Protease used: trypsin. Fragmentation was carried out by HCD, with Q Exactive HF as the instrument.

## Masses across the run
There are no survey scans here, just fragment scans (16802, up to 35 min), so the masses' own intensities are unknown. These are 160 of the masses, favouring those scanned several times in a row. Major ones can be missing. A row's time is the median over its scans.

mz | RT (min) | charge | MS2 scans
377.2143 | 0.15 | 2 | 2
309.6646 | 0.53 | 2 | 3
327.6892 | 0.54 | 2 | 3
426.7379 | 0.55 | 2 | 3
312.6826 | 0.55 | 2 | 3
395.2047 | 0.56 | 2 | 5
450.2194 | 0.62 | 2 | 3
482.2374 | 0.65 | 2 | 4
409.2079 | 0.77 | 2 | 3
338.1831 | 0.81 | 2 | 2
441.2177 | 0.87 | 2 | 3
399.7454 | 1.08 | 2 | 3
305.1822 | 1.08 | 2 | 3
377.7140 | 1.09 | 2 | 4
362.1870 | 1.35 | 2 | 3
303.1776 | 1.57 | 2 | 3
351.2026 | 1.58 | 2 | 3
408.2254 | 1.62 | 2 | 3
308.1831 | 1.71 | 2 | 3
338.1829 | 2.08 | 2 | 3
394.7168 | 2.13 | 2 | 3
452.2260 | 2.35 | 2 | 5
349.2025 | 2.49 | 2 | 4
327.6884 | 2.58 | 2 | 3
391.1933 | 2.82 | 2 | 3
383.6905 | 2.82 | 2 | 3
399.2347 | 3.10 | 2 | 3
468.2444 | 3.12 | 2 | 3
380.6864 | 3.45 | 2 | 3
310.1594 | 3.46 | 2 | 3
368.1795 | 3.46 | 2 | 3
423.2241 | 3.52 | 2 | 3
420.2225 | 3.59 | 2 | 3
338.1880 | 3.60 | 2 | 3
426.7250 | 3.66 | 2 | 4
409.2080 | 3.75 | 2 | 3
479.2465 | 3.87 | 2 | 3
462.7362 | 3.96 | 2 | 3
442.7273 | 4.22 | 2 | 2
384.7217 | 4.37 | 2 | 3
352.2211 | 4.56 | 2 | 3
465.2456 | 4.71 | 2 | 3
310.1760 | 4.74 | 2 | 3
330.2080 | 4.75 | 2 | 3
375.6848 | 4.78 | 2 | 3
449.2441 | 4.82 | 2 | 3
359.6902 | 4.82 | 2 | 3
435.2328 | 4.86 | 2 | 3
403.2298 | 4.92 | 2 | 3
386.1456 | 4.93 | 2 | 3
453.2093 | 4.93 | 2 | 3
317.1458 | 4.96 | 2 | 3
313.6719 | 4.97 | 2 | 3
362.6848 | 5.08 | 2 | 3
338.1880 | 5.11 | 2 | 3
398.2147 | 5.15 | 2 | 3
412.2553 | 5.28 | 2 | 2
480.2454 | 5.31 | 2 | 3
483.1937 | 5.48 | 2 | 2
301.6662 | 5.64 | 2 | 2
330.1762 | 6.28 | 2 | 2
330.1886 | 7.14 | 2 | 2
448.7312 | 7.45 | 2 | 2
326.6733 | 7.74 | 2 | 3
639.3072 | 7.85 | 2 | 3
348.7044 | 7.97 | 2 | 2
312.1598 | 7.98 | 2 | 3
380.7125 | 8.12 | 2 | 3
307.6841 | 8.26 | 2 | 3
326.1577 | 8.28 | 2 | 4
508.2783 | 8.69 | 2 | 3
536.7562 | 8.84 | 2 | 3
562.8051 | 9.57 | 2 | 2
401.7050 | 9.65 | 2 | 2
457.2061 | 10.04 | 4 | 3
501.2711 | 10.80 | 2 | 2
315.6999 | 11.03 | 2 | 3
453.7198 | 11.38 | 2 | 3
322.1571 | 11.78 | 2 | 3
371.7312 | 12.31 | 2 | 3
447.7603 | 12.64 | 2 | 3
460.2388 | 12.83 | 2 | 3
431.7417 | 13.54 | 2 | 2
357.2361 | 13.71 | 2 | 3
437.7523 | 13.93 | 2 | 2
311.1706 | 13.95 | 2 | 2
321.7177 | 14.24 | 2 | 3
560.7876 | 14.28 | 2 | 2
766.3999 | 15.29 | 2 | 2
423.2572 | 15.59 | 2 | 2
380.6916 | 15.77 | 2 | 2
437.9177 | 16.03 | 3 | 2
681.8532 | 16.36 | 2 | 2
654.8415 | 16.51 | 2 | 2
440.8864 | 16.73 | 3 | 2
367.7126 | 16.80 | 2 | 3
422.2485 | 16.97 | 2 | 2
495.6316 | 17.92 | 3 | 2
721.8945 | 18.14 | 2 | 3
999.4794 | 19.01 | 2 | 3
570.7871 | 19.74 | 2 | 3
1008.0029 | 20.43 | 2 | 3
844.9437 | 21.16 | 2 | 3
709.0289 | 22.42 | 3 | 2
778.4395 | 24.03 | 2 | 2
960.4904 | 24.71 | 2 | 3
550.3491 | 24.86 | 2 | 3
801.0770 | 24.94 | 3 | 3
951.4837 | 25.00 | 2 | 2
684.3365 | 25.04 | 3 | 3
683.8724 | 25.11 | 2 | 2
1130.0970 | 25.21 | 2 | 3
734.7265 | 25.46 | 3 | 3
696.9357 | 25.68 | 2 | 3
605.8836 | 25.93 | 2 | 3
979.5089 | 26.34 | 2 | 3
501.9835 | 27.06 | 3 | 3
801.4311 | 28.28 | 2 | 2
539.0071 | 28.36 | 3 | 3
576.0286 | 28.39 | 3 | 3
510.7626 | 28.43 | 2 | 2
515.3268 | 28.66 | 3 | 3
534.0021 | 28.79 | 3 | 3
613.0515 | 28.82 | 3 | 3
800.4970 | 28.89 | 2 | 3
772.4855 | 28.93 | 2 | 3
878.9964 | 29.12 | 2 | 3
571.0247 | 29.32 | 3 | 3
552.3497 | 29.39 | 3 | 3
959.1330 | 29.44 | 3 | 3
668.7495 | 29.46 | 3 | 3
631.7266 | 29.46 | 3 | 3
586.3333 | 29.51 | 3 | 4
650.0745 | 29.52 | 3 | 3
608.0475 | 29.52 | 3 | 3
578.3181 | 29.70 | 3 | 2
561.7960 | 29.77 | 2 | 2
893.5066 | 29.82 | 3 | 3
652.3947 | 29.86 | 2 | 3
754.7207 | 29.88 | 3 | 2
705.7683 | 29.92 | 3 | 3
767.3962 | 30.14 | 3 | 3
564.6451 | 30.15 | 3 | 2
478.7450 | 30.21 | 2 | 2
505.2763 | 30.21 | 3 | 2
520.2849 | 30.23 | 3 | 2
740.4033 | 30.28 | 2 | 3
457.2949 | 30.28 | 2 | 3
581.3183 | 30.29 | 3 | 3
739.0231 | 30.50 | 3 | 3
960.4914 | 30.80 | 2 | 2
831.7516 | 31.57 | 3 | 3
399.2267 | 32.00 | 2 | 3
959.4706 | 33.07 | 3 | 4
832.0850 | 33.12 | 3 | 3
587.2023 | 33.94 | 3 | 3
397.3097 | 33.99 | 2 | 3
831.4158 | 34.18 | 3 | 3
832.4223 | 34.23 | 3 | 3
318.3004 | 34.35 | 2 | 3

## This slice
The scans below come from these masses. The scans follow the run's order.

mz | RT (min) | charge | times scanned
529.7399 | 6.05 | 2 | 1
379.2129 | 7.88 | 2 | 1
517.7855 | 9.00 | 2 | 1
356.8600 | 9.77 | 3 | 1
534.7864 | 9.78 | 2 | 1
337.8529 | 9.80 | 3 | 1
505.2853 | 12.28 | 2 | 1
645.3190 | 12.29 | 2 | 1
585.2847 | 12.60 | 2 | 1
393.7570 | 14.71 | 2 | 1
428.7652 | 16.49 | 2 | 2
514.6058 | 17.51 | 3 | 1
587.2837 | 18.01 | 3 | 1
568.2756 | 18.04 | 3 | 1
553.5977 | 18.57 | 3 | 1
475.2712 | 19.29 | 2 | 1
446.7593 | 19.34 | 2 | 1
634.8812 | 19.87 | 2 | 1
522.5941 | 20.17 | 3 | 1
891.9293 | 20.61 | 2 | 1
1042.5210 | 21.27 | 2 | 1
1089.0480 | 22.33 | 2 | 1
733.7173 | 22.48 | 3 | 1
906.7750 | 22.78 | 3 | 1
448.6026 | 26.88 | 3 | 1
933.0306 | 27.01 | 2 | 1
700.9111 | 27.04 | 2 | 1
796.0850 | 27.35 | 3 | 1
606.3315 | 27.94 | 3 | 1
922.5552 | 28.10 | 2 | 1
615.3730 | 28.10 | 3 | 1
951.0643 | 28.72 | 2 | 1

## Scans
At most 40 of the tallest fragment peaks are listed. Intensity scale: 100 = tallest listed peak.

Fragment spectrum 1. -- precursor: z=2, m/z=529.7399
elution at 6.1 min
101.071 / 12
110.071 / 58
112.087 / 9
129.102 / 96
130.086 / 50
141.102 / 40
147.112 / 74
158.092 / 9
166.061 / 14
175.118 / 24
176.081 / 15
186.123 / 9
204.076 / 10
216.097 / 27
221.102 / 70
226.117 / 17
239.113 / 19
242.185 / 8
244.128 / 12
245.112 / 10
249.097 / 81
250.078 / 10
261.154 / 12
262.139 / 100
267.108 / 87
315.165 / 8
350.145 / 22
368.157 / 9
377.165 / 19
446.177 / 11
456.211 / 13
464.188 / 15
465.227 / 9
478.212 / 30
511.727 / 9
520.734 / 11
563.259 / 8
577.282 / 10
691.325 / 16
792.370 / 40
Fragment assignments: 110.071 -> immonium H; 129.102 -> y1-H2O; 130.086 -> y1-NH3; 147.112 -> y1; 216.097 -> int. TN; 239.113 -> a2; 244.128 -> y2-H2O; 245.112 -> y2-NH3; 249.097 -> b2-H2O; 262.139 -> y2; 267.108 -> b2; 315.165 -> int. TNV; 350.145 -> b3-H2O; 368.157 -> b3; 377.165 -> y3; 456.211 -> y8-H2O++; 464.188 -> b4-H2O; 478.212 -> y4; 520.734 -> parent-H2O++; 563.259 -> b5-H2O; 577.282 -> y5; 691.325 -> y6; 792.370 -> y7
Interpretation: EHTNVTDDK [confident]

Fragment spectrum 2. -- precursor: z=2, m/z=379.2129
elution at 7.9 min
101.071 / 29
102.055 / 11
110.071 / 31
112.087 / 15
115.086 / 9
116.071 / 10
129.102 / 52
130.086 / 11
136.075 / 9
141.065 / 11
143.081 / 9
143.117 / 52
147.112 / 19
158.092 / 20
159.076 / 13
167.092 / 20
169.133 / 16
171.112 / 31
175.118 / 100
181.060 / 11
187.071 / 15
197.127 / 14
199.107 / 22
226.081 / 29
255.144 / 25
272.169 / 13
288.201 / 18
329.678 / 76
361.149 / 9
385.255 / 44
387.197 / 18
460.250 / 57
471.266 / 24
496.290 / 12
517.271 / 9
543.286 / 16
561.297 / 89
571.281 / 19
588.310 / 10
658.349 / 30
Fragment assignments: 112.087 -> immonium R-NH3; 158.092 -> y1-NH3; 169.133 -> a2; 171.112 -> int. PT-CO; 175.118 -> y1; 197.127 -> b2; 199.107 -> int. PT; 255.144 -> y2-NH3; 272.169 -> y2; 329.678 -> y6++; 460.250 -> y4; 543.286 -> y5-H2O; 561.297 -> y5; 658.349 -> y6
Interpretation: VPTSTPR [probable]

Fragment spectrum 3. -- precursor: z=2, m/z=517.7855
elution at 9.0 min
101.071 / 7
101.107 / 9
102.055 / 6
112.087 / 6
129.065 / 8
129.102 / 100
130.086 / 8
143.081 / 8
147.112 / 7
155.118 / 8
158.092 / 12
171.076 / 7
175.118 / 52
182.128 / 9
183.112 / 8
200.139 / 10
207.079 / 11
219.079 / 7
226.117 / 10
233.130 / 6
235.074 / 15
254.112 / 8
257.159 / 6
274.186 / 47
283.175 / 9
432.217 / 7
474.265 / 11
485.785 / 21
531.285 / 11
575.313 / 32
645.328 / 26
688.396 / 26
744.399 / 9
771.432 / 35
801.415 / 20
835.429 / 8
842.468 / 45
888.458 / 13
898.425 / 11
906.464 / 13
Fragment assignments: 101.107 -> a1; 102.055 -> immonium E; 112.087 -> immonium R-NH3; 158.092 -> y1-NH3; 175.118 -> y1; 182.128 -> b2-H2O; 183.112 -> b2-NH3; 200.139 -> b2; 257.159 -> y2-NH3; 274.186 -> y2; 283.175 -> b3-CH4SO; 474.265 -> y4; 485.785 -> parent-CH4SO++; 575.313 -> y5; 688.396 -> y6; 771.432 -> y7-CH4SO; 835.429 -> y7; 842.468 -> y8-CH4SO; 888.458 -> y8-H2O; 906.464 -> y8
Interpretation: KAM[Oxidation]ITAEVR [confident]
Likely also present: M[Oxidation]SGVNVQER/2 at m/z 518.25, with 235.074 -> b2; 432.217 -> y3; 531.285 -> y4; 645.328 -> y5; 744.399 -> y6; 801.415 -> y7

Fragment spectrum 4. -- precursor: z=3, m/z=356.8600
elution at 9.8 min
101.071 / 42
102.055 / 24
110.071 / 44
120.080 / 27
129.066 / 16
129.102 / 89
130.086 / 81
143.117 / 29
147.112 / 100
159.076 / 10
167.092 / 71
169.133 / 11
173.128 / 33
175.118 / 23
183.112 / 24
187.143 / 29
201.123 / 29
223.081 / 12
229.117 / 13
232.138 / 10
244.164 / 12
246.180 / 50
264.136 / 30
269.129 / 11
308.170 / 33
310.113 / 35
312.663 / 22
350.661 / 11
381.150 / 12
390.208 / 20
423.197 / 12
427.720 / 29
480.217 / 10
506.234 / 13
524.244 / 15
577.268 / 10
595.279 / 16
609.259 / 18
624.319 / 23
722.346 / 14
Fragment assignments: 102.055 -> immonium E; 110.071 -> immonium H; 129.102 -> y1-H2O; 130.086 -> y1-NH3; 147.112 -> y1; 187.143 -> a2; 246.180 -> y2; 381.150 -> int. H[Carbamidomethyl]DA; 423.197 -> int. IH[Carbamidomethyl]D; 427.720 -> y7++; 480.217 -> int. H[Carbamidomethyl]DAV; 506.234 -> b4-H2O; 524.244 -> b4; 577.268 -> b5-H2O; 595.279 -> b5
Interpretation: TIH[Carbamidomethyl]DAVEVK [possible]; [Carbamidomethyl]-TIHDAVEVK [unlikely]

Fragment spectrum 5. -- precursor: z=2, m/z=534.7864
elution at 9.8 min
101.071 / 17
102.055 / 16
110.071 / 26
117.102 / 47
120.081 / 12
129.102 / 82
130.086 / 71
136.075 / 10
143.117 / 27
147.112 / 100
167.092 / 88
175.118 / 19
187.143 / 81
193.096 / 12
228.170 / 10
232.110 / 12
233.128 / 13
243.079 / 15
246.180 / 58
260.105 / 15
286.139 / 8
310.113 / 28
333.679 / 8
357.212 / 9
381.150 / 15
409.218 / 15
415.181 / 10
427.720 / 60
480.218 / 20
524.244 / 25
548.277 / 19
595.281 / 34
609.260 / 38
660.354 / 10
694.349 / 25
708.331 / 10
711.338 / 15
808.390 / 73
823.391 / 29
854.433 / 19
Fragment assignments: 102.055 -> immonium E; 110.071 -> immonium H; 129.102 -> y1-H2O; 130.086 -> y1-NH3; 147.112 -> y1; 187.143 -> a2; 228.170 -> y2-H2O; 246.180 -> y2; 286.139 -> int. DAV; 310.113 -> int. H[Carbamidomethyl]D; 357.212 -> y3-H2O; 381.150 -> int. H[Carbamidomethyl]DA; 409.218 -> b3; 415.181 -> int. DAVE; 427.720 -> y7++; 480.218 -> int. H[Carbamidomethyl]DAV; 524.244 -> b4; 595.281 -> b5; 660.354 -> y6; 694.349 -> b6; 823.391 -> b7; 854.433 -> y7
Interpretation: TIH[Carbamidomethyl]DAVEVK [probable]

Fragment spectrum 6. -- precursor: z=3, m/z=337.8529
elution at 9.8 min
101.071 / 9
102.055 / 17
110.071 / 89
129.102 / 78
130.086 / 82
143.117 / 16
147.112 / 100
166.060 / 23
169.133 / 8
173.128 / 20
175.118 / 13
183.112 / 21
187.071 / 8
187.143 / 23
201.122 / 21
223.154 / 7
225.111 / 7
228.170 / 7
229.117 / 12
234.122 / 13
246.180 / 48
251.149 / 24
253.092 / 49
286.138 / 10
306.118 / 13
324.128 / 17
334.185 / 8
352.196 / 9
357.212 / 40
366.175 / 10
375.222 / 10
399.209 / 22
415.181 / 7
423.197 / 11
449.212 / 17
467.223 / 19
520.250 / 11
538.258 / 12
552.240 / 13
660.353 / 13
Compared with scan 5, this peptide measures about 57.02 Da lighter. Recurring here: that scan's y1, y2 and y6. Shifted by that mass, divided by the ion's charge: scan 5's b3 to 352.196, b4 to 467.223, b5 to 538.258, y7++ to 399.209.
Fragment assignments: 102.055 -> immonium E; 110.071 -> immonium H; 129.102 -> y1-H2O; 130.086 -> y1-NH3; 147.112 -> y1; 187.071 -> int. DA; 187.143 -> a2; 201.122 -> int. VE-CO; 223.154 -> int. IH-CO; 225.111 -> b4-H2O++; 228.170 -> y2-H2O; 229.117 -> int. VE; 246.180 -> y2; 251.149 -> int. IH; 253.092 -> int. HD; 286.138 -> int. DAV; 324.128 -> int. HDA; 334.185 -> b3-H2O; 352.196 -> b3; 357.212 -> y3-H2O; 366.175 -> int. IHD; 375.222 -> y3; 399.209 -> y7++; 415.181 -> int. DAVE; 423.197 -> int. HDAV; 449.212 -> b4-H2O; 467.223 -> b4; 520.250 -> b5-H2O; 538.258 -> b5; 660.353 -> y6
Interpretation: TIHDAVEVK [confident]

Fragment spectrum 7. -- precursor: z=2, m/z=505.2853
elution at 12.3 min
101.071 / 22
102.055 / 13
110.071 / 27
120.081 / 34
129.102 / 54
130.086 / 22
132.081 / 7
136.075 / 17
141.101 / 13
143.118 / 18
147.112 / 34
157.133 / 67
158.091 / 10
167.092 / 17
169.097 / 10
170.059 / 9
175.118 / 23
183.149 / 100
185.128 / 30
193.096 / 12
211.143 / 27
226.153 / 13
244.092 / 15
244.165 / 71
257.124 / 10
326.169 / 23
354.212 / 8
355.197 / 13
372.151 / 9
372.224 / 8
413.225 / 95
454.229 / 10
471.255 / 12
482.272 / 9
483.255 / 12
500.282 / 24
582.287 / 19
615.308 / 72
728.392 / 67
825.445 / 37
Fragment assignments: 101.071 -> immonium Q; 129.102 -> y1-H2O; 130.086 -> y1-NH3; 141.101 -> int. AP-CO; 147.112 -> y1; 157.133 -> a2; 169.097 -> int. AP; 183.149 -> int. PL-CO; 185.128 -> b2; 211.143 -> int. PL; 226.153 -> y2-H2O; 244.092 -> int. DQ; 244.165 -> y2; 257.124 -> int. QQ; 326.169 -> int. PLD; 354.212 -> y3-H2O; 355.197 -> y3-NH3; 372.151 -> int. DQQ; 372.224 -> y3; 413.225 -> y7++; 454.229 -> int. PLDQ; 482.272 -> y4-H2O; 483.255 -> y4-NH3; 500.282 -> y4; 582.287 -> int. PLDQQ; 615.308 -> y5; 728.392 -> y6; 825.445 -> y7
Interpretation: IAPLDQQPK [confident]

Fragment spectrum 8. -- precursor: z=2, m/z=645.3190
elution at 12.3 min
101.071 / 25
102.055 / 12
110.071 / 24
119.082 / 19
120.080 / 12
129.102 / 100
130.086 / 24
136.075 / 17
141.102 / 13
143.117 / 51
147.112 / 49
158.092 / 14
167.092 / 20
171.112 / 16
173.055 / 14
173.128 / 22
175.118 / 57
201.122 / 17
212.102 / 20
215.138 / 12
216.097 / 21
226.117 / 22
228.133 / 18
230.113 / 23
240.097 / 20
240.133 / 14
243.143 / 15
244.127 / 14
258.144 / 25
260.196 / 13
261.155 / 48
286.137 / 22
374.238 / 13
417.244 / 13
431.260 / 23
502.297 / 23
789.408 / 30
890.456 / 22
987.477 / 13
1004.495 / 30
Fragment assignments: 102.055 -> immonium E; 129.102 -> y1-H2O; 130.086 -> y1-NH3; 147.112 -> y1; 173.055 -> b2; 243.143 -> y2-H2O; 244.127 -> y2-NH3; 258.144 -> a3; 261.155 -> y2; 286.137 -> b3; 374.238 -> y3; 431.260 -> y4; 502.297 -> y5; 789.408 -> y8; 890.456 -> y9; 987.477 -> y10-NH3; 1004.495 -> y10
Interpretation: DGINTGTEAGINK [confident]

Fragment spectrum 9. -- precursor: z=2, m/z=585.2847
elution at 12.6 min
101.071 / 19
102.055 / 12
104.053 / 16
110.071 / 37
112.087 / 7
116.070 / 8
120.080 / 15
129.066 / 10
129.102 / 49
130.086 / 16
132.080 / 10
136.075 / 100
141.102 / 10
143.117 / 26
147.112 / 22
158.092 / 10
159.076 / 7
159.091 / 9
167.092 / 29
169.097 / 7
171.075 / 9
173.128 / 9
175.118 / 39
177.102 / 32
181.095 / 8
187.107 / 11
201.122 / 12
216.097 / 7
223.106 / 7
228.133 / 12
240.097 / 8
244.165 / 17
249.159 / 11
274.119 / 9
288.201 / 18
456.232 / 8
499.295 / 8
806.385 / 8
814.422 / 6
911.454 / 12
Fragment assignments: 129.102 -> y1-H2O; 130.086 -> y1-NH3; 136.075 -> immonium Y; 147.112 -> y1; 173.128 -> a2; 201.122 -> b2; 806.385 -> y8
Interpretation: LSYDTDASVAK [probable]

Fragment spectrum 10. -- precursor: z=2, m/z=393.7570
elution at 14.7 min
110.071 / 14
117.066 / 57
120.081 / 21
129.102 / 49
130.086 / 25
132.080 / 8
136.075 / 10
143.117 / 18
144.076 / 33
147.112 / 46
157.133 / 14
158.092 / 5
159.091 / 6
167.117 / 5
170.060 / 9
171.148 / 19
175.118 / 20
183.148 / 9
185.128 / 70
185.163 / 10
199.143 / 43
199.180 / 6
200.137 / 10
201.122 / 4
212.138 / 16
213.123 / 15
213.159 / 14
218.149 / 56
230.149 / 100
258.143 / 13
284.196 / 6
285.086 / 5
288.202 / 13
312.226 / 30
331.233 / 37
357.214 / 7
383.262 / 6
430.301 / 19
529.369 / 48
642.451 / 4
Fragment assignments: 117.066 -> a1; 129.102 -> y1-H2O; 130.086 -> y1-NH3; 147.112 -> y1; 157.133 -> int. LA-CO; 171.148 -> int. VV-CO; 185.128 -> int. LA; 185.163 -> int. IV-CO; 199.143 -> int. VV; 200.137 -> y2-H2O; 201.122 -> y2-NH3; 213.159 -> int. IV; 218.149 -> y2; 230.149 -> a2; 258.143 -> b2; 284.196 -> int. VLA; 312.226 -> int. IVV; 331.233 -> y3; 357.214 -> b3; 383.262 -> int. VVLA; 430.301 -> y4; 529.369 -> y5; 642.451 -> y6
Interpretation: [Carbamidomethyl]-SIVVLAK [probable]

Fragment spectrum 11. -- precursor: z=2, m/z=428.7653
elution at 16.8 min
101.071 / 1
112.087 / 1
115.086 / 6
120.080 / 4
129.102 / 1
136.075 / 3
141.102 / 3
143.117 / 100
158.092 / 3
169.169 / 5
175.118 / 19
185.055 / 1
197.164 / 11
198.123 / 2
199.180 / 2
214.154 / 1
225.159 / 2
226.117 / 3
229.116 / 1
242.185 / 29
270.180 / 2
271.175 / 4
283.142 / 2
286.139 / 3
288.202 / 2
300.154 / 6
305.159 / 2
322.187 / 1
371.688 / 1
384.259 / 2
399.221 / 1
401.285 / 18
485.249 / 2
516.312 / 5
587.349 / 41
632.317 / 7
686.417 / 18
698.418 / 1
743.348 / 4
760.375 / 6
Fragment assignments: 112.087 -> immonium R-NH3; 143.117 -> a1; 158.092 -> y1-NH3; 175.118 -> y1; 229.116 -> int. DL; 242.185 -> a2; 270.180 -> b2; 271.175 -> y2-NH3; 286.139 -> int. VAD; 288.202 -> y2; 300.154 -> int. ADL; 384.259 -> y3-NH3; 399.221 -> int. VADL; 401.285 -> y3; 516.312 -> y4; 587.349 -> y5; 686.417 -> y6
Interpretation: [Carbamidomethyl]-LVADLIR [probable]

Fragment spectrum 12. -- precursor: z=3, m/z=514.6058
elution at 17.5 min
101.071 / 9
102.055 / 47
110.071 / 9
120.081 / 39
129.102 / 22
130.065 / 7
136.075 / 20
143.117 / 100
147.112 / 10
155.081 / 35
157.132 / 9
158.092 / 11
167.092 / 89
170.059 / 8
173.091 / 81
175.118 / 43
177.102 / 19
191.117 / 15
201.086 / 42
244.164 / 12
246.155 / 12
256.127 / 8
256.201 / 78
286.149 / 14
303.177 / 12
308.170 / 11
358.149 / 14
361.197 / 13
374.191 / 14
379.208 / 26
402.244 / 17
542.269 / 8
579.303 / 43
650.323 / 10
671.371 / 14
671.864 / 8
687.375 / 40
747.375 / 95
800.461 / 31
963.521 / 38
Fragment assignments: 101.071 -> immonium Q; 102.055 -> immonium E; 110.071 -> immonium H; 136.075 -> immonium Y; 158.092 -> y1-NH3; 173.091 -> a2; 175.118 -> y1; 201.086 -> b2; 286.149 -> y2-NH3; 303.177 -> y2; 379.208 -> int. AIH[Carbamidomethyl]; 402.244 -> y3; 542.269 -> int. AIH[Carbamidomethyl]Y; 579.303 -> y9++; 687.375 -> y6; 800.461 -> y7; 963.521 -> y8
Interpretation: AEAIH[Carbamidomethyl]YIGDLVQR [probable]

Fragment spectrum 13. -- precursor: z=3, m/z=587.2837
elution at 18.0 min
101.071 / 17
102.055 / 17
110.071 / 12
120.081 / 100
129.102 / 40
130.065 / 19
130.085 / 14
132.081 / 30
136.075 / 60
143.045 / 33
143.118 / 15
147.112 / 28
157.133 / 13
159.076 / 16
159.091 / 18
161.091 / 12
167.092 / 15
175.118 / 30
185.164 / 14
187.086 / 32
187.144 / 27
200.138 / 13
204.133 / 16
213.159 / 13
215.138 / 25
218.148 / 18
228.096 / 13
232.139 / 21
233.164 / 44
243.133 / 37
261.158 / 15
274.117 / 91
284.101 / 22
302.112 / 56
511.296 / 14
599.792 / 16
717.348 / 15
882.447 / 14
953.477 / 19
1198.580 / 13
Fragment assignments: 101.071 -> immonium Q; 110.071 -> immonium H; 120.081 -> immonium F; 129.102 -> y1-H2O; 130.085 -> y1-NH3; 147.112 -> y1; 159.076 -> int. SA; 159.091 -> immonium W; 200.138 -> y2-H2O; 218.148 -> y2; 233.164 -> int. FL-CO; 261.158 -> int. FL; 274.117 -> a2; 284.101 -> b2-H2O; 302.112 -> b2; 511.296 -> y4; 599.792 -> y11++; 882.447 -> y7; 953.477 -> y8; 1198.580 -> y11
Interpretation: DWFLSSAADQQH[Carbamidomethyl]VAK [likely]

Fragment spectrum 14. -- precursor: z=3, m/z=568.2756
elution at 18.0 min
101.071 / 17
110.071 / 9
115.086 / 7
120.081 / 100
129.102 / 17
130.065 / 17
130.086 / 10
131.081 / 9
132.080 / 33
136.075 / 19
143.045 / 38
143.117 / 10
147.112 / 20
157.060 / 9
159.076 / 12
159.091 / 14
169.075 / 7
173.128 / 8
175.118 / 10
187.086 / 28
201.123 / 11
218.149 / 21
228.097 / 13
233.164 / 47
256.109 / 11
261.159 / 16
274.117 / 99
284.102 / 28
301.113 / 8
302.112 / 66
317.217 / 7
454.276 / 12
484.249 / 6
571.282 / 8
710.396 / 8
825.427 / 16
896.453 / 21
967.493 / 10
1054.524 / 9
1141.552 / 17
Fragment assignments: 101.071 -> immonium Q; 110.071 -> immonium H; 120.081 -> immonium F; 129.102 -> y1-H2O; 130.086 -> y1-NH3; 131.081 -> int. SA-CO; 147.112 -> y1; 159.076 -> int. SA; 159.091 -> immonium W; 201.123 -> y2-NH3; 218.149 -> y2; 233.164 -> int. FL-CO; 261.159 -> int. FL; 274.117 -> a2; 284.102 -> b2-H2O; 302.112 -> b2; 317.217 -> y3; 454.276 -> y4; 484.249 -> y9++; 571.282 -> y11++; 710.396 -> y6; 896.453 -> y8; 967.493 -> y9; 1054.524 -> y10; 1141.552 -> y11
Interpretation: DWFLSSAADQQHVAK [confident]

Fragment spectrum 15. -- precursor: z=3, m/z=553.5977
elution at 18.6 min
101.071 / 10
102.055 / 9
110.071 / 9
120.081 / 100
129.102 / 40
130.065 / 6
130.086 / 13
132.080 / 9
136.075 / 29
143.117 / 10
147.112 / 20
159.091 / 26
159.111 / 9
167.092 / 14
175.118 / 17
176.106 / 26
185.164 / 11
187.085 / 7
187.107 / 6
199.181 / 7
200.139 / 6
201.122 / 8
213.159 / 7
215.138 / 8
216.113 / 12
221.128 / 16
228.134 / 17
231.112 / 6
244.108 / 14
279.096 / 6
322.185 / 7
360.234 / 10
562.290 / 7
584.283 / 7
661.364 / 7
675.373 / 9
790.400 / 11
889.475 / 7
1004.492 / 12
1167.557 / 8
Fragment assignments: 120.081 -> immonium F; 136.075 -> immonium Y; 159.091 -> immonium W; 175.118 -> y1; 201.122 -> int. LS; 216.113 -> int. GW-CO; 221.128 -> a2; 231.112 -> b2-H2O; 244.108 -> int. GW; 279.096 -> int. YD; 360.234 -> y3; 562.290 -> y5; 584.283 -> y10++; 675.373 -> y6; 790.400 -> y7; 889.475 -> y8; 1004.492 -> y9; 1167.557 -> y10
Interpretation: FTGWYDVDLSDKGR [confident]

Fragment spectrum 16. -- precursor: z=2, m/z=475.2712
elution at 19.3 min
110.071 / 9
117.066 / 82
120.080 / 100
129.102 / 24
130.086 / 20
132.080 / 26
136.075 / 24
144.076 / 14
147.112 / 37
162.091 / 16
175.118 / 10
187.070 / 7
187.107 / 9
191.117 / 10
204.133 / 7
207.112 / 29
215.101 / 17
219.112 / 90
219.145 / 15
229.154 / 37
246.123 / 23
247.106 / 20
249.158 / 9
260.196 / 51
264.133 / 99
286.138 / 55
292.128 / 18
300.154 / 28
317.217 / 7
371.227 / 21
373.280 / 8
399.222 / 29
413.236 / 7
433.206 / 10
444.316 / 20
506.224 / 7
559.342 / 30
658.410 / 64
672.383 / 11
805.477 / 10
Fragment assignments: 117.066 -> a1; 120.080 -> immonium F; 129.102 -> y1-H2O; 130.086 -> y1-NH3; 147.112 -> y1; 187.070 -> int. DA; 187.107 -> int. VD-CO; 215.101 -> int. VD; 260.196 -> y2; 264.133 -> a2; 286.138 -> int. VDA; 292.128 -> b2; 300.154 -> int. DAI; 373.280 -> y3; 399.222 -> int. VDAI; 413.236 -> int. DAII; 433.206 -> int. FVDA; 444.316 -> y4; 506.224 -> b4; 559.342 -> y5; 658.410 -> y6; 805.477 -> y7
Interpretation: [Carbamidomethyl]-SFVDAIIK [probable]

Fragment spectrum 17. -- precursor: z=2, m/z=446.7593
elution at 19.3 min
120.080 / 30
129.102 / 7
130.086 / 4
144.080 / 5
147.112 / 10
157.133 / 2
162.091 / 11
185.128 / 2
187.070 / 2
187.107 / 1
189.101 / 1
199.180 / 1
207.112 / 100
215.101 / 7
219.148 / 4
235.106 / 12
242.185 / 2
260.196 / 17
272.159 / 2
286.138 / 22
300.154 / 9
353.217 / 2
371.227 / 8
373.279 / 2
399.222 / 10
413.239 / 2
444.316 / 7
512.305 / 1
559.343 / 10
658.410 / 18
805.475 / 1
Against scan 16, this peptide measures about 57.02 Da lighter. Recurring here: scan 16's y1, y2, y3, y4, y5, y6 and y7. Shifted by that mass: scan 16's b2 to 235.106.
Fragment assignments: 120.080 -> immonium F; 129.102 -> y1-H2O; 130.086 -> y1-NH3; 147.112 -> y1; 157.133 -> int. AI-CO; 185.128 -> int. AI; 187.070 -> int. DA; 187.107 -> int. VD-CO; 207.112 -> a2; 215.101 -> int. VD; 235.106 -> b2; 242.185 -> y2-H2O; 260.196 -> y2; 286.138 -> int. VDA; 300.154 -> int. DAI; 373.279 -> y3; 399.222 -> int. VDAI; 413.239 -> int. DAII; 444.316 -> y4; 559.343 -> y5; 658.410 -> y6; 805.475 -> y7
Interpretation: SFVDAIIK [confident]

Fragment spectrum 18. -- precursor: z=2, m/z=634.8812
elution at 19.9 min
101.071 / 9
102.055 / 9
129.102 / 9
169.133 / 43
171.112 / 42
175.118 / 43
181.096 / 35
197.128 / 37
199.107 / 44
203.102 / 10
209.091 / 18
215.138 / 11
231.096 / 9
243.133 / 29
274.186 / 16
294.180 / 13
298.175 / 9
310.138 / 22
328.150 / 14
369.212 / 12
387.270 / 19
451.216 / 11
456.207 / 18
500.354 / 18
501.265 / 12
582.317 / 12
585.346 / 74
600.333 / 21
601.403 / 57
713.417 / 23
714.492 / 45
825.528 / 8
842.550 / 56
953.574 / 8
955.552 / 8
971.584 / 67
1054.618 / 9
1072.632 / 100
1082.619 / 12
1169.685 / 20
Fragment assignments: 101.071 -> immonium Q; 102.055 -> immonium E; 169.133 -> a2; 171.112 -> int. PT-CO; 175.118 -> y1; 181.096 -> int. PT-H2O; 197.128 -> b2; 199.107 -> int. PT; 203.102 -> int. TE-CO; 215.138 -> int. LT; 231.096 -> int. TE; 274.186 -> y2; 298.175 -> b3; 310.138 -> int. PTE-H2O; 328.150 -> int. PTE; 387.270 -> y3; 456.207 -> int. PTEQ; 500.354 -> y4; 585.346 -> y10++; 601.403 -> y5; 714.492 -> y6; 842.550 -> y7; 953.574 -> y8-H2O; 971.584 -> y8; 1054.618 -> y9-H2O; 1072.632 -> y9; 1169.685 -> y10
Interpretation: VPTEQLTLLVR [confident]

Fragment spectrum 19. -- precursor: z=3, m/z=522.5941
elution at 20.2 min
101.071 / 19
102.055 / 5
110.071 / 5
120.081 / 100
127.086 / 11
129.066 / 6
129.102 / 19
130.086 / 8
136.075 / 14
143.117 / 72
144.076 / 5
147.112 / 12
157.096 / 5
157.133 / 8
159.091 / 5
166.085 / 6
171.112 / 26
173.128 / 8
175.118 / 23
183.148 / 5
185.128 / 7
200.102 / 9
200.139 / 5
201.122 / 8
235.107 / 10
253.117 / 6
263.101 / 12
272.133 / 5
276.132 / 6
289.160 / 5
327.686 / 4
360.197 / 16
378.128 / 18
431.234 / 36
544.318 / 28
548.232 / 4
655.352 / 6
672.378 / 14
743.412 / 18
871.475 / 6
Fragment assignments: 101.071 -> immonium Q; 120.081 -> immonium F; 143.117 -> a2; 157.133 -> int. LA-CO; 171.112 -> b2; 175.118 -> y1; 185.128 -> int. LA; 200.102 -> int. QA; 235.107 -> int. FD-CO; 263.101 -> int. FD; 272.133 -> y2-NH3; 276.132 -> int. FQ; 289.160 -> y2; 360.197 -> y3; 378.128 -> int. FDD; 431.234 -> y4; 544.318 -> y5; 548.232 -> b5; 655.352 -> y6-NH3; 672.378 -> y6; 743.412 -> y7; 871.475 -> y8
Interpretation: AVFDDFQAQLAANR [confident]

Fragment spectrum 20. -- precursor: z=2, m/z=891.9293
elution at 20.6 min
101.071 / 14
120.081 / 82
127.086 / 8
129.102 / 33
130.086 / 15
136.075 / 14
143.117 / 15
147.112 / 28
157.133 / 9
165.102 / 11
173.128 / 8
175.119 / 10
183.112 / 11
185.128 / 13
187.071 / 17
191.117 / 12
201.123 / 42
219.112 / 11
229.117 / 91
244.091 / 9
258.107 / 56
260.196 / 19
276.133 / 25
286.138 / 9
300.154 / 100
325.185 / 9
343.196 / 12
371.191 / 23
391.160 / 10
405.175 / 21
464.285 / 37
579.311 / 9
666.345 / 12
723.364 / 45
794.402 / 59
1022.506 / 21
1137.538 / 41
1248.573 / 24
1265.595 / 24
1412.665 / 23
Fragment assignments: 101.071 -> immonium Q; 120.081 -> immonium F; 129.102 -> y1-H2O; 130.086 -> y1-NH3; 147.112 -> y1; 187.071 -> int. DA; 191.117 -> int. AF-CO; 201.123 -> a2; 219.112 -> int. AF; 229.117 -> b2; 244.091 -> int. QD; 258.107 -> int. DAA; 260.196 -> y2; 276.133 -> int. FQ; 300.154 -> b3; 343.196 -> a4; 371.191 -> b4; 391.160 -> int. FQD; 405.175 -> int. DAAF; 464.285 -> y4; 579.311 -> y5; 666.345 -> y6; 723.364 -> y7; 794.402 -> y8; 1022.506 -> y10; 1137.538 -> y11; 1248.573 -> y12-NH3; 1265.595 -> y12; 1412.665 -> y13
Interpretation: IDAAFQDEVAGSDGFLK [confident]

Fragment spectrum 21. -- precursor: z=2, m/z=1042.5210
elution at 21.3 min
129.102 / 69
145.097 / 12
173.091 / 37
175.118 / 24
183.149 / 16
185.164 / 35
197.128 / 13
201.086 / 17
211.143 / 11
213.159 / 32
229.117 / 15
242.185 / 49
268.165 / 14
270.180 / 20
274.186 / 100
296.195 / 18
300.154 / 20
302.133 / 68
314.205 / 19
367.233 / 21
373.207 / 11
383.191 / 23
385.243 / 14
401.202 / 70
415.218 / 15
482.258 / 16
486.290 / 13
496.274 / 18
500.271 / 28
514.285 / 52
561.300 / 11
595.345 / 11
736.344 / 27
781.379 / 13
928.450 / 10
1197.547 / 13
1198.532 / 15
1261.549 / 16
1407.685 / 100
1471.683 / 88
Fragment assignments: 145.097 -> int. TA-CO; 173.091 -> int. TA; 175.118 -> y1; 183.149 -> int. PL-CO; 185.164 -> a2; 197.128 -> int. VP; 201.086 -> int. AE; 211.143 -> int. PL; 213.159 -> b2; 229.117 -> int. EV; 268.165 -> int. PLG; 274.186 -> y2; 296.195 -> b3-H2O; 300.154 -> int. AEV; 302.133 -> int. TAE; 314.205 -> b3; 367.233 -> b4-H2O; 385.243 -> b4; 401.202 -> int. TAEV; 415.218 -> int. ITAE; 486.290 -> a5; 496.274 -> b5-H2O; 514.285 -> b5; 561.300 -> y5; 595.345 -> b6-H2O; 736.344 -> y13++; 781.379 -> y7; 928.450 -> y8; 1197.547 -> y11-CH4SO; 1261.549 -> y11; 1407.685 -> y13-CH4SO; 1471.683 -> y13
Interpretation: VITAEVPLGEM[Oxidation]FGYATDVR [confident]

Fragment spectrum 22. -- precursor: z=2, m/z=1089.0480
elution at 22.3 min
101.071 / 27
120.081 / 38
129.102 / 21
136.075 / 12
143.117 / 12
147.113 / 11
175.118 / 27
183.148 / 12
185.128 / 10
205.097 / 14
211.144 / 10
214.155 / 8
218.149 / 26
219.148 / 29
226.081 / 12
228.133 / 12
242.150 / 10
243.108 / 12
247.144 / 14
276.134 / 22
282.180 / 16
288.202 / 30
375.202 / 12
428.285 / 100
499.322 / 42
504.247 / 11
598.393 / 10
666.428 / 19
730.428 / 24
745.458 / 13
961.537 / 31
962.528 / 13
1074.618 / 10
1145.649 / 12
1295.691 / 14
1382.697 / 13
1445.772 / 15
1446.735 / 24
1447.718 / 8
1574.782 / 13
Fragment assignments: 101.071 -> immonium Q; 120.081 -> immonium F; 175.118 -> y1; 205.097 -> b2; 242.150 -> int. GAL; 276.134 -> b3; 504.247 -> b5; 666.428 -> y6-CH4SO; 730.428 -> y6; 1295.691 -> y13-CH4SO; 1446.735 -> y14; 1574.782 -> y15
Interpretation: FGALDVQSGADDTGLPM[Oxidation]LVVR [probable]

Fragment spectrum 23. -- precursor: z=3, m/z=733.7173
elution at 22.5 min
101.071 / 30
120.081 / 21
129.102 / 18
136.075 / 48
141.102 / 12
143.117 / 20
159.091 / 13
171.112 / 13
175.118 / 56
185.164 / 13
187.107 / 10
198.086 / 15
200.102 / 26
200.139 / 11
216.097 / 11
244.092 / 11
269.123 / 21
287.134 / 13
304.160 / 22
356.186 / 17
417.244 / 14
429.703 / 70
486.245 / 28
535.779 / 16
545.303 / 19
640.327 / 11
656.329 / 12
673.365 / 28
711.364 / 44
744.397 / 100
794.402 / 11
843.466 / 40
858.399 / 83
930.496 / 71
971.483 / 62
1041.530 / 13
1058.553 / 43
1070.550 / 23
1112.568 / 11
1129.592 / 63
Fragment assignments: 101.071 -> immonium Q; 143.117 -> int. VA-CO; 171.112 -> int. VA; 175.118 -> y1; 187.107 -> int. SV; 198.086 -> int. QS-H2O; 200.102 -> int. AQ; 216.097 -> int. QS; 287.134 -> y2-NH3; 304.160 -> y2; 356.186 -> b6++; 417.244 -> y3; 429.703 -> b7++; 486.245 -> b8++; 535.779 -> b9++; 545.303 -> y4; 640.327 -> b5; 656.329 -> y5-NH3; 673.365 -> y5; 711.364 -> b6; 744.397 -> y6; 794.402 -> b7-CH4SO; 843.466 -> y7; 858.399 -> b7; 930.496 -> y8; 971.483 -> b8; 1041.530 -> y9-NH3; 1058.553 -> y9; 1070.550 -> b9; 1112.568 -> y10-NH3; 1129.592 -> y10
Interpretation: [Carbamidomethyl]-KPELDAM[Oxidation]LVAQSVAQQLER [possible]; KPE[Carbamidomethyl]LDAM[Oxidation]LVAQSVAQQLER [unlikely]; KPELD[Carbamidomethyl]AM[Oxidation]LVAQSVAQQLER [unlikely]

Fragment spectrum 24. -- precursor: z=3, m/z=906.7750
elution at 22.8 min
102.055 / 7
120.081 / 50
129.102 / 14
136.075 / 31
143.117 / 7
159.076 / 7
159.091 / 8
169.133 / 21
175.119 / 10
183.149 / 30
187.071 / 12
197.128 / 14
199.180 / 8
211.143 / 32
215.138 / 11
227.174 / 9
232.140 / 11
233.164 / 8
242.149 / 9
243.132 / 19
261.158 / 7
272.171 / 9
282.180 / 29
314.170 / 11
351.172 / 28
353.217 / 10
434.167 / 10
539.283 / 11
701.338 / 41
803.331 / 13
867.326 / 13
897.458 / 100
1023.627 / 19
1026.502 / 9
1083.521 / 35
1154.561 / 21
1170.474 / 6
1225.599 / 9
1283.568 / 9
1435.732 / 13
Fragment assignments: 102.055 -> immonium E; 120.081 -> immonium F; 136.075 -> immonium Y; 159.076 -> int. AS; 169.133 -> int. PV-CO; 175.119 -> y1; 183.149 -> int. LP-CO; 187.071 -> int. DA; 197.128 -> int. PV; 211.143 -> int. LP; 215.138 -> a2; 233.164 -> int. FL-CO; 243.132 -> b2; 261.158 -> int. FL; 272.171 -> y2; 282.180 -> int. PLA; 314.170 -> b3; 351.172 -> y6++; 353.217 -> int. PLAA; 539.283 -> int. PLAAGE; 701.338 -> y6; 897.458 -> y8; 1026.502 -> y9; 1083.521 -> y10; 1154.561 -> y11; 1225.599 -> y12; 1283.568 -> b12; 1435.732 -> y14
Interpretation: IEAYDAASDSFLPLAAGEPVPC[Carbamidomethyl]ATPR [probable]

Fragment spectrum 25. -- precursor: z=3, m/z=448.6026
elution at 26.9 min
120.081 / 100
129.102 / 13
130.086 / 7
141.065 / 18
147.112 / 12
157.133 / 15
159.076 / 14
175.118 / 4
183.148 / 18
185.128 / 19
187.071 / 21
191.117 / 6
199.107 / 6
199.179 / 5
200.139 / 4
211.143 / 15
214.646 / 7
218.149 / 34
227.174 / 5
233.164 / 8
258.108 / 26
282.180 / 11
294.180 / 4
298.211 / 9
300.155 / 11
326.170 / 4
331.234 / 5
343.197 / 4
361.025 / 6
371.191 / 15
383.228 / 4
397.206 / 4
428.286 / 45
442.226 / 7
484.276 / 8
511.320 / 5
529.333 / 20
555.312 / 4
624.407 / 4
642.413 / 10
Fragment assignments: 120.081 -> immonium F; 129.102 -> y1-H2O; 130.086 -> y1-NH3; 147.112 -> y1; 157.133 -> int. AL-CO; 159.076 -> a2; 183.148 -> int. PI-CO; 185.128 -> int. AL; 187.071 -> b2; 199.107 -> int. TP; 199.179 -> int. LL-CO; 200.139 -> y2-H2O; 211.143 -> int. PI; 214.646 -> y4++; 218.149 -> y2; 227.174 -> int. LL; 258.108 -> b3; 282.180 -> int. PIA; 298.211 -> int. ALL; 300.155 -> int. DAL; 331.234 -> y3; 343.197 -> a4; 371.191 -> b4; 383.228 -> int. TPIA; 428.286 -> y4; 484.276 -> b5; 511.320 -> y5-H2O; 529.333 -> y5; 555.312 -> b6; 624.407 -> y6-H2O; 642.413 -> y6
Interpretation: ADALLAFLTPIAK [confident]

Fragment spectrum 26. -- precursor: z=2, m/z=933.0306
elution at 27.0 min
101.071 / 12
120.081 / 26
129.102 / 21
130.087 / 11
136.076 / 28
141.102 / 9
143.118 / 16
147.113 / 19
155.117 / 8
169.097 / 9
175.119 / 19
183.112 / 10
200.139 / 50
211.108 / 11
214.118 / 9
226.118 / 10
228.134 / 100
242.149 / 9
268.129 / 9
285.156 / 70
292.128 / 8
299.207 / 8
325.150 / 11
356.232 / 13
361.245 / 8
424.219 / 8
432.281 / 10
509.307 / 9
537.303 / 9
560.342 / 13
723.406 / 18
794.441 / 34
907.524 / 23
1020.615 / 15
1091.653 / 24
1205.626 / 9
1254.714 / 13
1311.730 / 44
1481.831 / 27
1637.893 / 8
Fragment assignments: 101.071 -> immonium Q; 129.102 -> y1-H2O; 130.087 -> y1-NH3; 136.076 -> immonium Y; 147.113 -> y1; 200.139 -> a2; 211.108 -> b2-NH3; 214.118 -> int. GVG; 228.134 -> b2; 268.129 -> b3-NH3; 285.156 -> b3; 292.128 -> int. YQ; 361.245 -> y3; 424.219 -> b5-NH3; 432.281 -> y4; 537.303 -> b6-NH3; 560.342 -> y5; 723.406 -> y6; 794.441 -> y7; 907.524 -> y8; 1020.615 -> y9; 1091.653 -> y10; 1254.714 -> y11; 1311.730 -> y12; 1481.831 -> y14
Interpretation: NLGVGLGYALIAYQATLK [confident]

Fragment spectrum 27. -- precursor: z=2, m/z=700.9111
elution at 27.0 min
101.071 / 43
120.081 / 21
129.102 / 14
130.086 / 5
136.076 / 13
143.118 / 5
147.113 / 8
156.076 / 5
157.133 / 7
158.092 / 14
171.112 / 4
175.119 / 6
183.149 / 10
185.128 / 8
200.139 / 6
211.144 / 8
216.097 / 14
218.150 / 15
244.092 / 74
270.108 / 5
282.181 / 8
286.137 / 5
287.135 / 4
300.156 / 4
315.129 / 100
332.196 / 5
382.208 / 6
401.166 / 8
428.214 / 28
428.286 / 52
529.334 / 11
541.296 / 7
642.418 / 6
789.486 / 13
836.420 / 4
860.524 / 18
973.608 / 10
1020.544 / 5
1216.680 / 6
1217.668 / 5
Compared with scan 25, this peptide measures about 57.02 Da heavier. The peaks in common include that scan's y1, y2, y4, y5 and y6. Shifted by that mass: scan 25's b2 to 244.092, b3 to 315.129, b4 to 428.214, b5 to 541.296.
Fragment assignments: 101.071 -> a1; 120.081 -> immonium F; 129.102 -> y1-H2O; 130.086 -> y1-NH3; 147.113 -> y1; 157.133 -> int. AL-CO; 183.149 -> int. PI-CO; 185.128 -> int. AL; 200.139 -> y2-H2O; 211.144 -> int. PI; 216.097 -> a2; 218.150 -> y2; 244.092 -> b2; 282.181 -> int. PIA; 287.135 -> a3; 300.156 -> int. DAL; 315.129 -> b3; 332.196 -> int. LAF; 428.214 -> b4; 428.286 -> y4; 529.334 -> y5; 541.296 -> b5; 642.418 -> y6; 789.486 -> y7; 860.524 -> y8; 973.608 -> y9
Interpretation: [Carbamidomethyl]-ADALLAFLTPIAK [likely]

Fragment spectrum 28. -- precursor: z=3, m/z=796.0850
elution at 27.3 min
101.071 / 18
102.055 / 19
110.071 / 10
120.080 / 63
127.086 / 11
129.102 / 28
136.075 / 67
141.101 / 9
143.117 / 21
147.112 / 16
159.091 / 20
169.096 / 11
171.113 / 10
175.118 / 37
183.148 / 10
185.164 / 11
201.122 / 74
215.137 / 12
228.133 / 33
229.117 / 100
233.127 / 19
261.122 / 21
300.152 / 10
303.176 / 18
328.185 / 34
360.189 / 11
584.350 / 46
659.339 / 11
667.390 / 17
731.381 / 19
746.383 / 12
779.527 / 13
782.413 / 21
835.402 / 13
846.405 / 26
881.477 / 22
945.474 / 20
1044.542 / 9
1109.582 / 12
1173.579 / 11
Fragment assignments: 101.071 -> immonium Q; 102.055 -> immonium E; 136.075 -> immonium Y; 141.101 -> int. PA-CO; 143.117 -> int. GL-CO; 169.096 -> int. PA; 171.113 -> int. GL; 175.118 -> y1; 201.122 -> a2; 228.133 -> int. VQ; 229.117 -> b2; 233.127 -> int. PY-CO; 261.122 -> int. PY; 300.152 -> int. EGL; 303.176 -> y2; 328.185 -> b3; 360.189 -> int. PYV; 584.350 -> y5; 659.339 -> int. PYVEGL; 731.381 -> y6; 782.413 -> y7-CH4SO; 846.405 -> y7; 881.477 -> y8-CH4SO; 945.474 -> y8; 1044.542 -> y9; 1109.582 -> y10-CH4SO; 1173.579 -> y10
Interpretation: DLVQPYVEGLVEVVDM[Oxidation]PAIQR [probable]

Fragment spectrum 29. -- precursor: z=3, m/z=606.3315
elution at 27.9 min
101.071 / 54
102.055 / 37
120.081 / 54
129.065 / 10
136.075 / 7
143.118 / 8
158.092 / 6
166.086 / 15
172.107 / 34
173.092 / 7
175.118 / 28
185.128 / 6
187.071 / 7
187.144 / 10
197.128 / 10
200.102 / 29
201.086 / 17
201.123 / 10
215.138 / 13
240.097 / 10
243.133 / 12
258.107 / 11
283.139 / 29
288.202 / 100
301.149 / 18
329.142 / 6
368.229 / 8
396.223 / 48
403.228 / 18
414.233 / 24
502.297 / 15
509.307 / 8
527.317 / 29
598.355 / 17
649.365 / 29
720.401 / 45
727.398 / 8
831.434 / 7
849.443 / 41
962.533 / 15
Fragment assignments: 101.071 -> a1; 102.055 -> immonium E; 120.081 -> immonium F; 129.065 -> b1; 158.092 -> y1-NH3; 172.107 -> a2; 173.092 -> int. AT; 175.118 -> y1; 185.128 -> int. LA; 187.144 -> int. TI-CO; 197.128 -> int. TI-H2O; 200.102 -> b2; 201.086 -> int. AE; 215.138 -> int. TI; 240.097 -> int. EQ-H2O; 243.133 -> int. LE; 258.107 -> int. EQ; 283.139 -> b3-H2O; 288.202 -> y2; 301.149 -> b3; 329.142 -> int. AEQ; 396.223 -> b4-H2O; 403.228 -> y3; 414.233 -> b4; 502.297 -> y4; 509.307 -> b5-H2O; 527.317 -> b5; 598.355 -> b6; 649.365 -> y5; 720.401 -> y6; 727.398 -> b7; 831.434 -> y7-H2O; 849.443 -> y7; 962.533 -> y8
Interpretation: [Carbamidomethyl]-AATILAEQLEAFVDLR [probable]

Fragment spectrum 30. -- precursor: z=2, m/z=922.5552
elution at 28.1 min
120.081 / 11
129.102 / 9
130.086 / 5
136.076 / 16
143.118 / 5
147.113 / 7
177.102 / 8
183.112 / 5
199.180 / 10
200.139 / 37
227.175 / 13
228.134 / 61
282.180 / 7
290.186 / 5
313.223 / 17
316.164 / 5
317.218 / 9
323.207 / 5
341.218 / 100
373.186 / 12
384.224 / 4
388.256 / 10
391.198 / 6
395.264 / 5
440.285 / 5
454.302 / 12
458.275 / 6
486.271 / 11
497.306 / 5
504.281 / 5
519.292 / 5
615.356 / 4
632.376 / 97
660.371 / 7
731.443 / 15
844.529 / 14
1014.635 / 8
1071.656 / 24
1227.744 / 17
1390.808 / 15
Fragment assignments: 120.081 -> immonium F; 129.102 -> y1-H2O; 130.086 -> y1-NH3; 136.076 -> immonium Y; 147.113 -> y1; 199.180 -> int. LL-CO; 200.139 -> a2; 227.175 -> int. LL; 228.134 -> b2; 313.223 -> a3; 316.164 -> int. PFA; 317.218 -> y3; 323.207 -> b3-H2O; 341.218 -> b3; 373.186 -> int. PFAG; 388.256 -> y4; 391.198 -> int. YGLG; 454.302 -> b4; 486.271 -> int. PFAGI; 632.376 -> y6; 731.443 -> y7; 1227.744 -> y13; 1390.808 -> y14
Interpretation: NLLIYGLGGIVVPFAGIK [confident]

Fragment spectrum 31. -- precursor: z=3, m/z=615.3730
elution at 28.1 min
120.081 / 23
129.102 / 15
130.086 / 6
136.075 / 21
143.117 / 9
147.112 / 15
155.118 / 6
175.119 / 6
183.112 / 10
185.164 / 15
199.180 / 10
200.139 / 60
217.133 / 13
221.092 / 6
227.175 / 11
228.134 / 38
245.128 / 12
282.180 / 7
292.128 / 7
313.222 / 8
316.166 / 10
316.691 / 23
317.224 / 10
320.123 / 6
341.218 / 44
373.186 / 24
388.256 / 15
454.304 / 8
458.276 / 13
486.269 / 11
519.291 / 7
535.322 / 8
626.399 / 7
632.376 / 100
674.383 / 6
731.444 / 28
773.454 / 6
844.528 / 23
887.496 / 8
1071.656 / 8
Same neutral mass as scan 30, in a different charge state and at about the same time. The peaks in common include scan 30's b2, b3, b4, y1, y4, y6 and y7.
Fragment assignments: 120.081 -> immonium F; 129.102 -> y1-H2O; 130.086 -> y1-NH3; 136.075 -> immonium Y; 147.112 -> y1; 199.180 -> int. LL-CO; 200.139 -> a2; 217.133 -> int. PF-CO; 221.092 -> int. YG; 227.175 -> int. LL; 228.134 -> b2; 245.128 -> int. PF; 313.222 -> a3; 316.166 -> int. PFA; 316.691 -> y6++; 341.218 -> b3; 373.186 -> int. PFAG; 388.256 -> y4; 454.304 -> b4; 486.269 -> int. PFAGI; 535.322 -> y5; 632.376 -> y6; 674.383 -> b6; 731.444 -> y7
Interpretation: NLLIYGLGGIVVPFAGIK [confident]

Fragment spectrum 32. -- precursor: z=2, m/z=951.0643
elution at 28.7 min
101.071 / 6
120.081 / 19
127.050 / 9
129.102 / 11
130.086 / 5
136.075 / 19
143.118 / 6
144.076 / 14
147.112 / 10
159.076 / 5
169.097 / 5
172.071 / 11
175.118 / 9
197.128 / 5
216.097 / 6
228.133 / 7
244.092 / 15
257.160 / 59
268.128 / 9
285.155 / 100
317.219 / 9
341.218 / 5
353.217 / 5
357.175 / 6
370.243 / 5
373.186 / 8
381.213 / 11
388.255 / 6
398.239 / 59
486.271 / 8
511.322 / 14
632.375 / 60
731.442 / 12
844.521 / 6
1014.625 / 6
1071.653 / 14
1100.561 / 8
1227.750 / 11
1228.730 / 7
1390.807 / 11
Against scan 31, this peptide measures about 57.02 Da heavier. Shared peaks include scan 31's y1, y4, y6 and y7. Shifted by that mass: scan 31's b2 to 285.155, b3 to 398.239, b4 to 511.322.
Fragment assignments: 120.081 -> immonium F; 129.102 -> y1-H2O; 130.086 -> y1-NH3; 136.075 -> immonium Y; 144.076 -> a1; 147.112 -> y1; 172.071 -> b1; 197.128 -> int. VP; 228.133 -> int. GLG; 257.160 -> a2; 268.128 -> b2-NH3; 285.155 -> b2; 317.219 -> y3; 341.218 -> int. LGGI; 370.243 -> a3; 373.186 -> int. PFAG; 381.213 -> b3-NH3; 388.255 -> y4; 398.239 -> b3; 486.271 -> int. PFAGI; 511.322 -> b4; 632.375 -> y6; 731.442 -> y7; 1227.750 -> y13; 1390.807 -> y14
Interpretation: [Carbamidomethyl]-NLLIYGLGGIVVPFAGIK [probable]

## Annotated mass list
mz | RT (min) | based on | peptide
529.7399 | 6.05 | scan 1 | EHTNVTDDK
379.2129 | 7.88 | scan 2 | VPTSTPR
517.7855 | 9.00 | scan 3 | KAM[Oxidation]ITAEVR
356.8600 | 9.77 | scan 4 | TIH[Carbamidomethyl]DAVEVK (uncertain)
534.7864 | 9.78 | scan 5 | TIH[Carbamidomethyl]DAVEVK
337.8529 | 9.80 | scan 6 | TIHDAVEVK
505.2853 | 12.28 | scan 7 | IAPLDQQPK
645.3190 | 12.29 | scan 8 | DGINTGTEAGINK
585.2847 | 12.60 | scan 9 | LSYDTDASVAK
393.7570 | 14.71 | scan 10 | [Carbamidomethyl]-SIVVLAK
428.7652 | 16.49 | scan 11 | [Carbamidomethyl]-LVADLIR
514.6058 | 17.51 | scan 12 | AEAIH[Carbamidomethyl]YIGDLVQR
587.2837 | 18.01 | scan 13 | DWFLSSAADQQH[Carbamidomethyl]VAK (uncertain)
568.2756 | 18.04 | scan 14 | DWFLSSAADQQHVAK
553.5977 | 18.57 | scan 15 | FTGWYDVDLSDKGR
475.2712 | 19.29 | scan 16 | [Carbamidomethyl]-SFVDAIIK
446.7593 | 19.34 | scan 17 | SFVDAIIK
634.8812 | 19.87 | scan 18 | VPTEQLTLLVR
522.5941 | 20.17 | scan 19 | AVFDDFQAQLAANR
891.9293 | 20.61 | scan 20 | IDAAFQDEVAGSDGFLK
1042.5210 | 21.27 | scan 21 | VITAEVPLGEM[Oxidation]FGYATDVR
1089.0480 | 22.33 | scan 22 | FGALDVQSGADDTGLPM[Oxidation]LVVR
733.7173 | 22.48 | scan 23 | [Carbamidomethyl]-KPELDAM[Oxidation]LVAQSVAQQLER (only a guess)
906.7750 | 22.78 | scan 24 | IEAYDAASDSFLPLAAGEPVPC[Carbamidomethyl]ATPR
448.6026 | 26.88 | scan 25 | ADALLAFLTPIAK
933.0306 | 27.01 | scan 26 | NLGVGLGYALIAYQATLK
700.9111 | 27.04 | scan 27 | [Carbamidomethyl]-ADALLAFLTPIAK (uncertain)
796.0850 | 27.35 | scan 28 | DLVQPYVEGLVEVVDM[Oxidation]PAIQR
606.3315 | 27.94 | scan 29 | [Carbamidomethyl]-AATILAEQLEAFVDLR
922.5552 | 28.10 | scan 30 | NLLIYGLGGIVVPFAGIK
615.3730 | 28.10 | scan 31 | NLLIYGLGGIVVPFAGIK
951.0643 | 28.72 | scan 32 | [Carbamidomethyl]-NLLIYGLGGIVVPFAGIK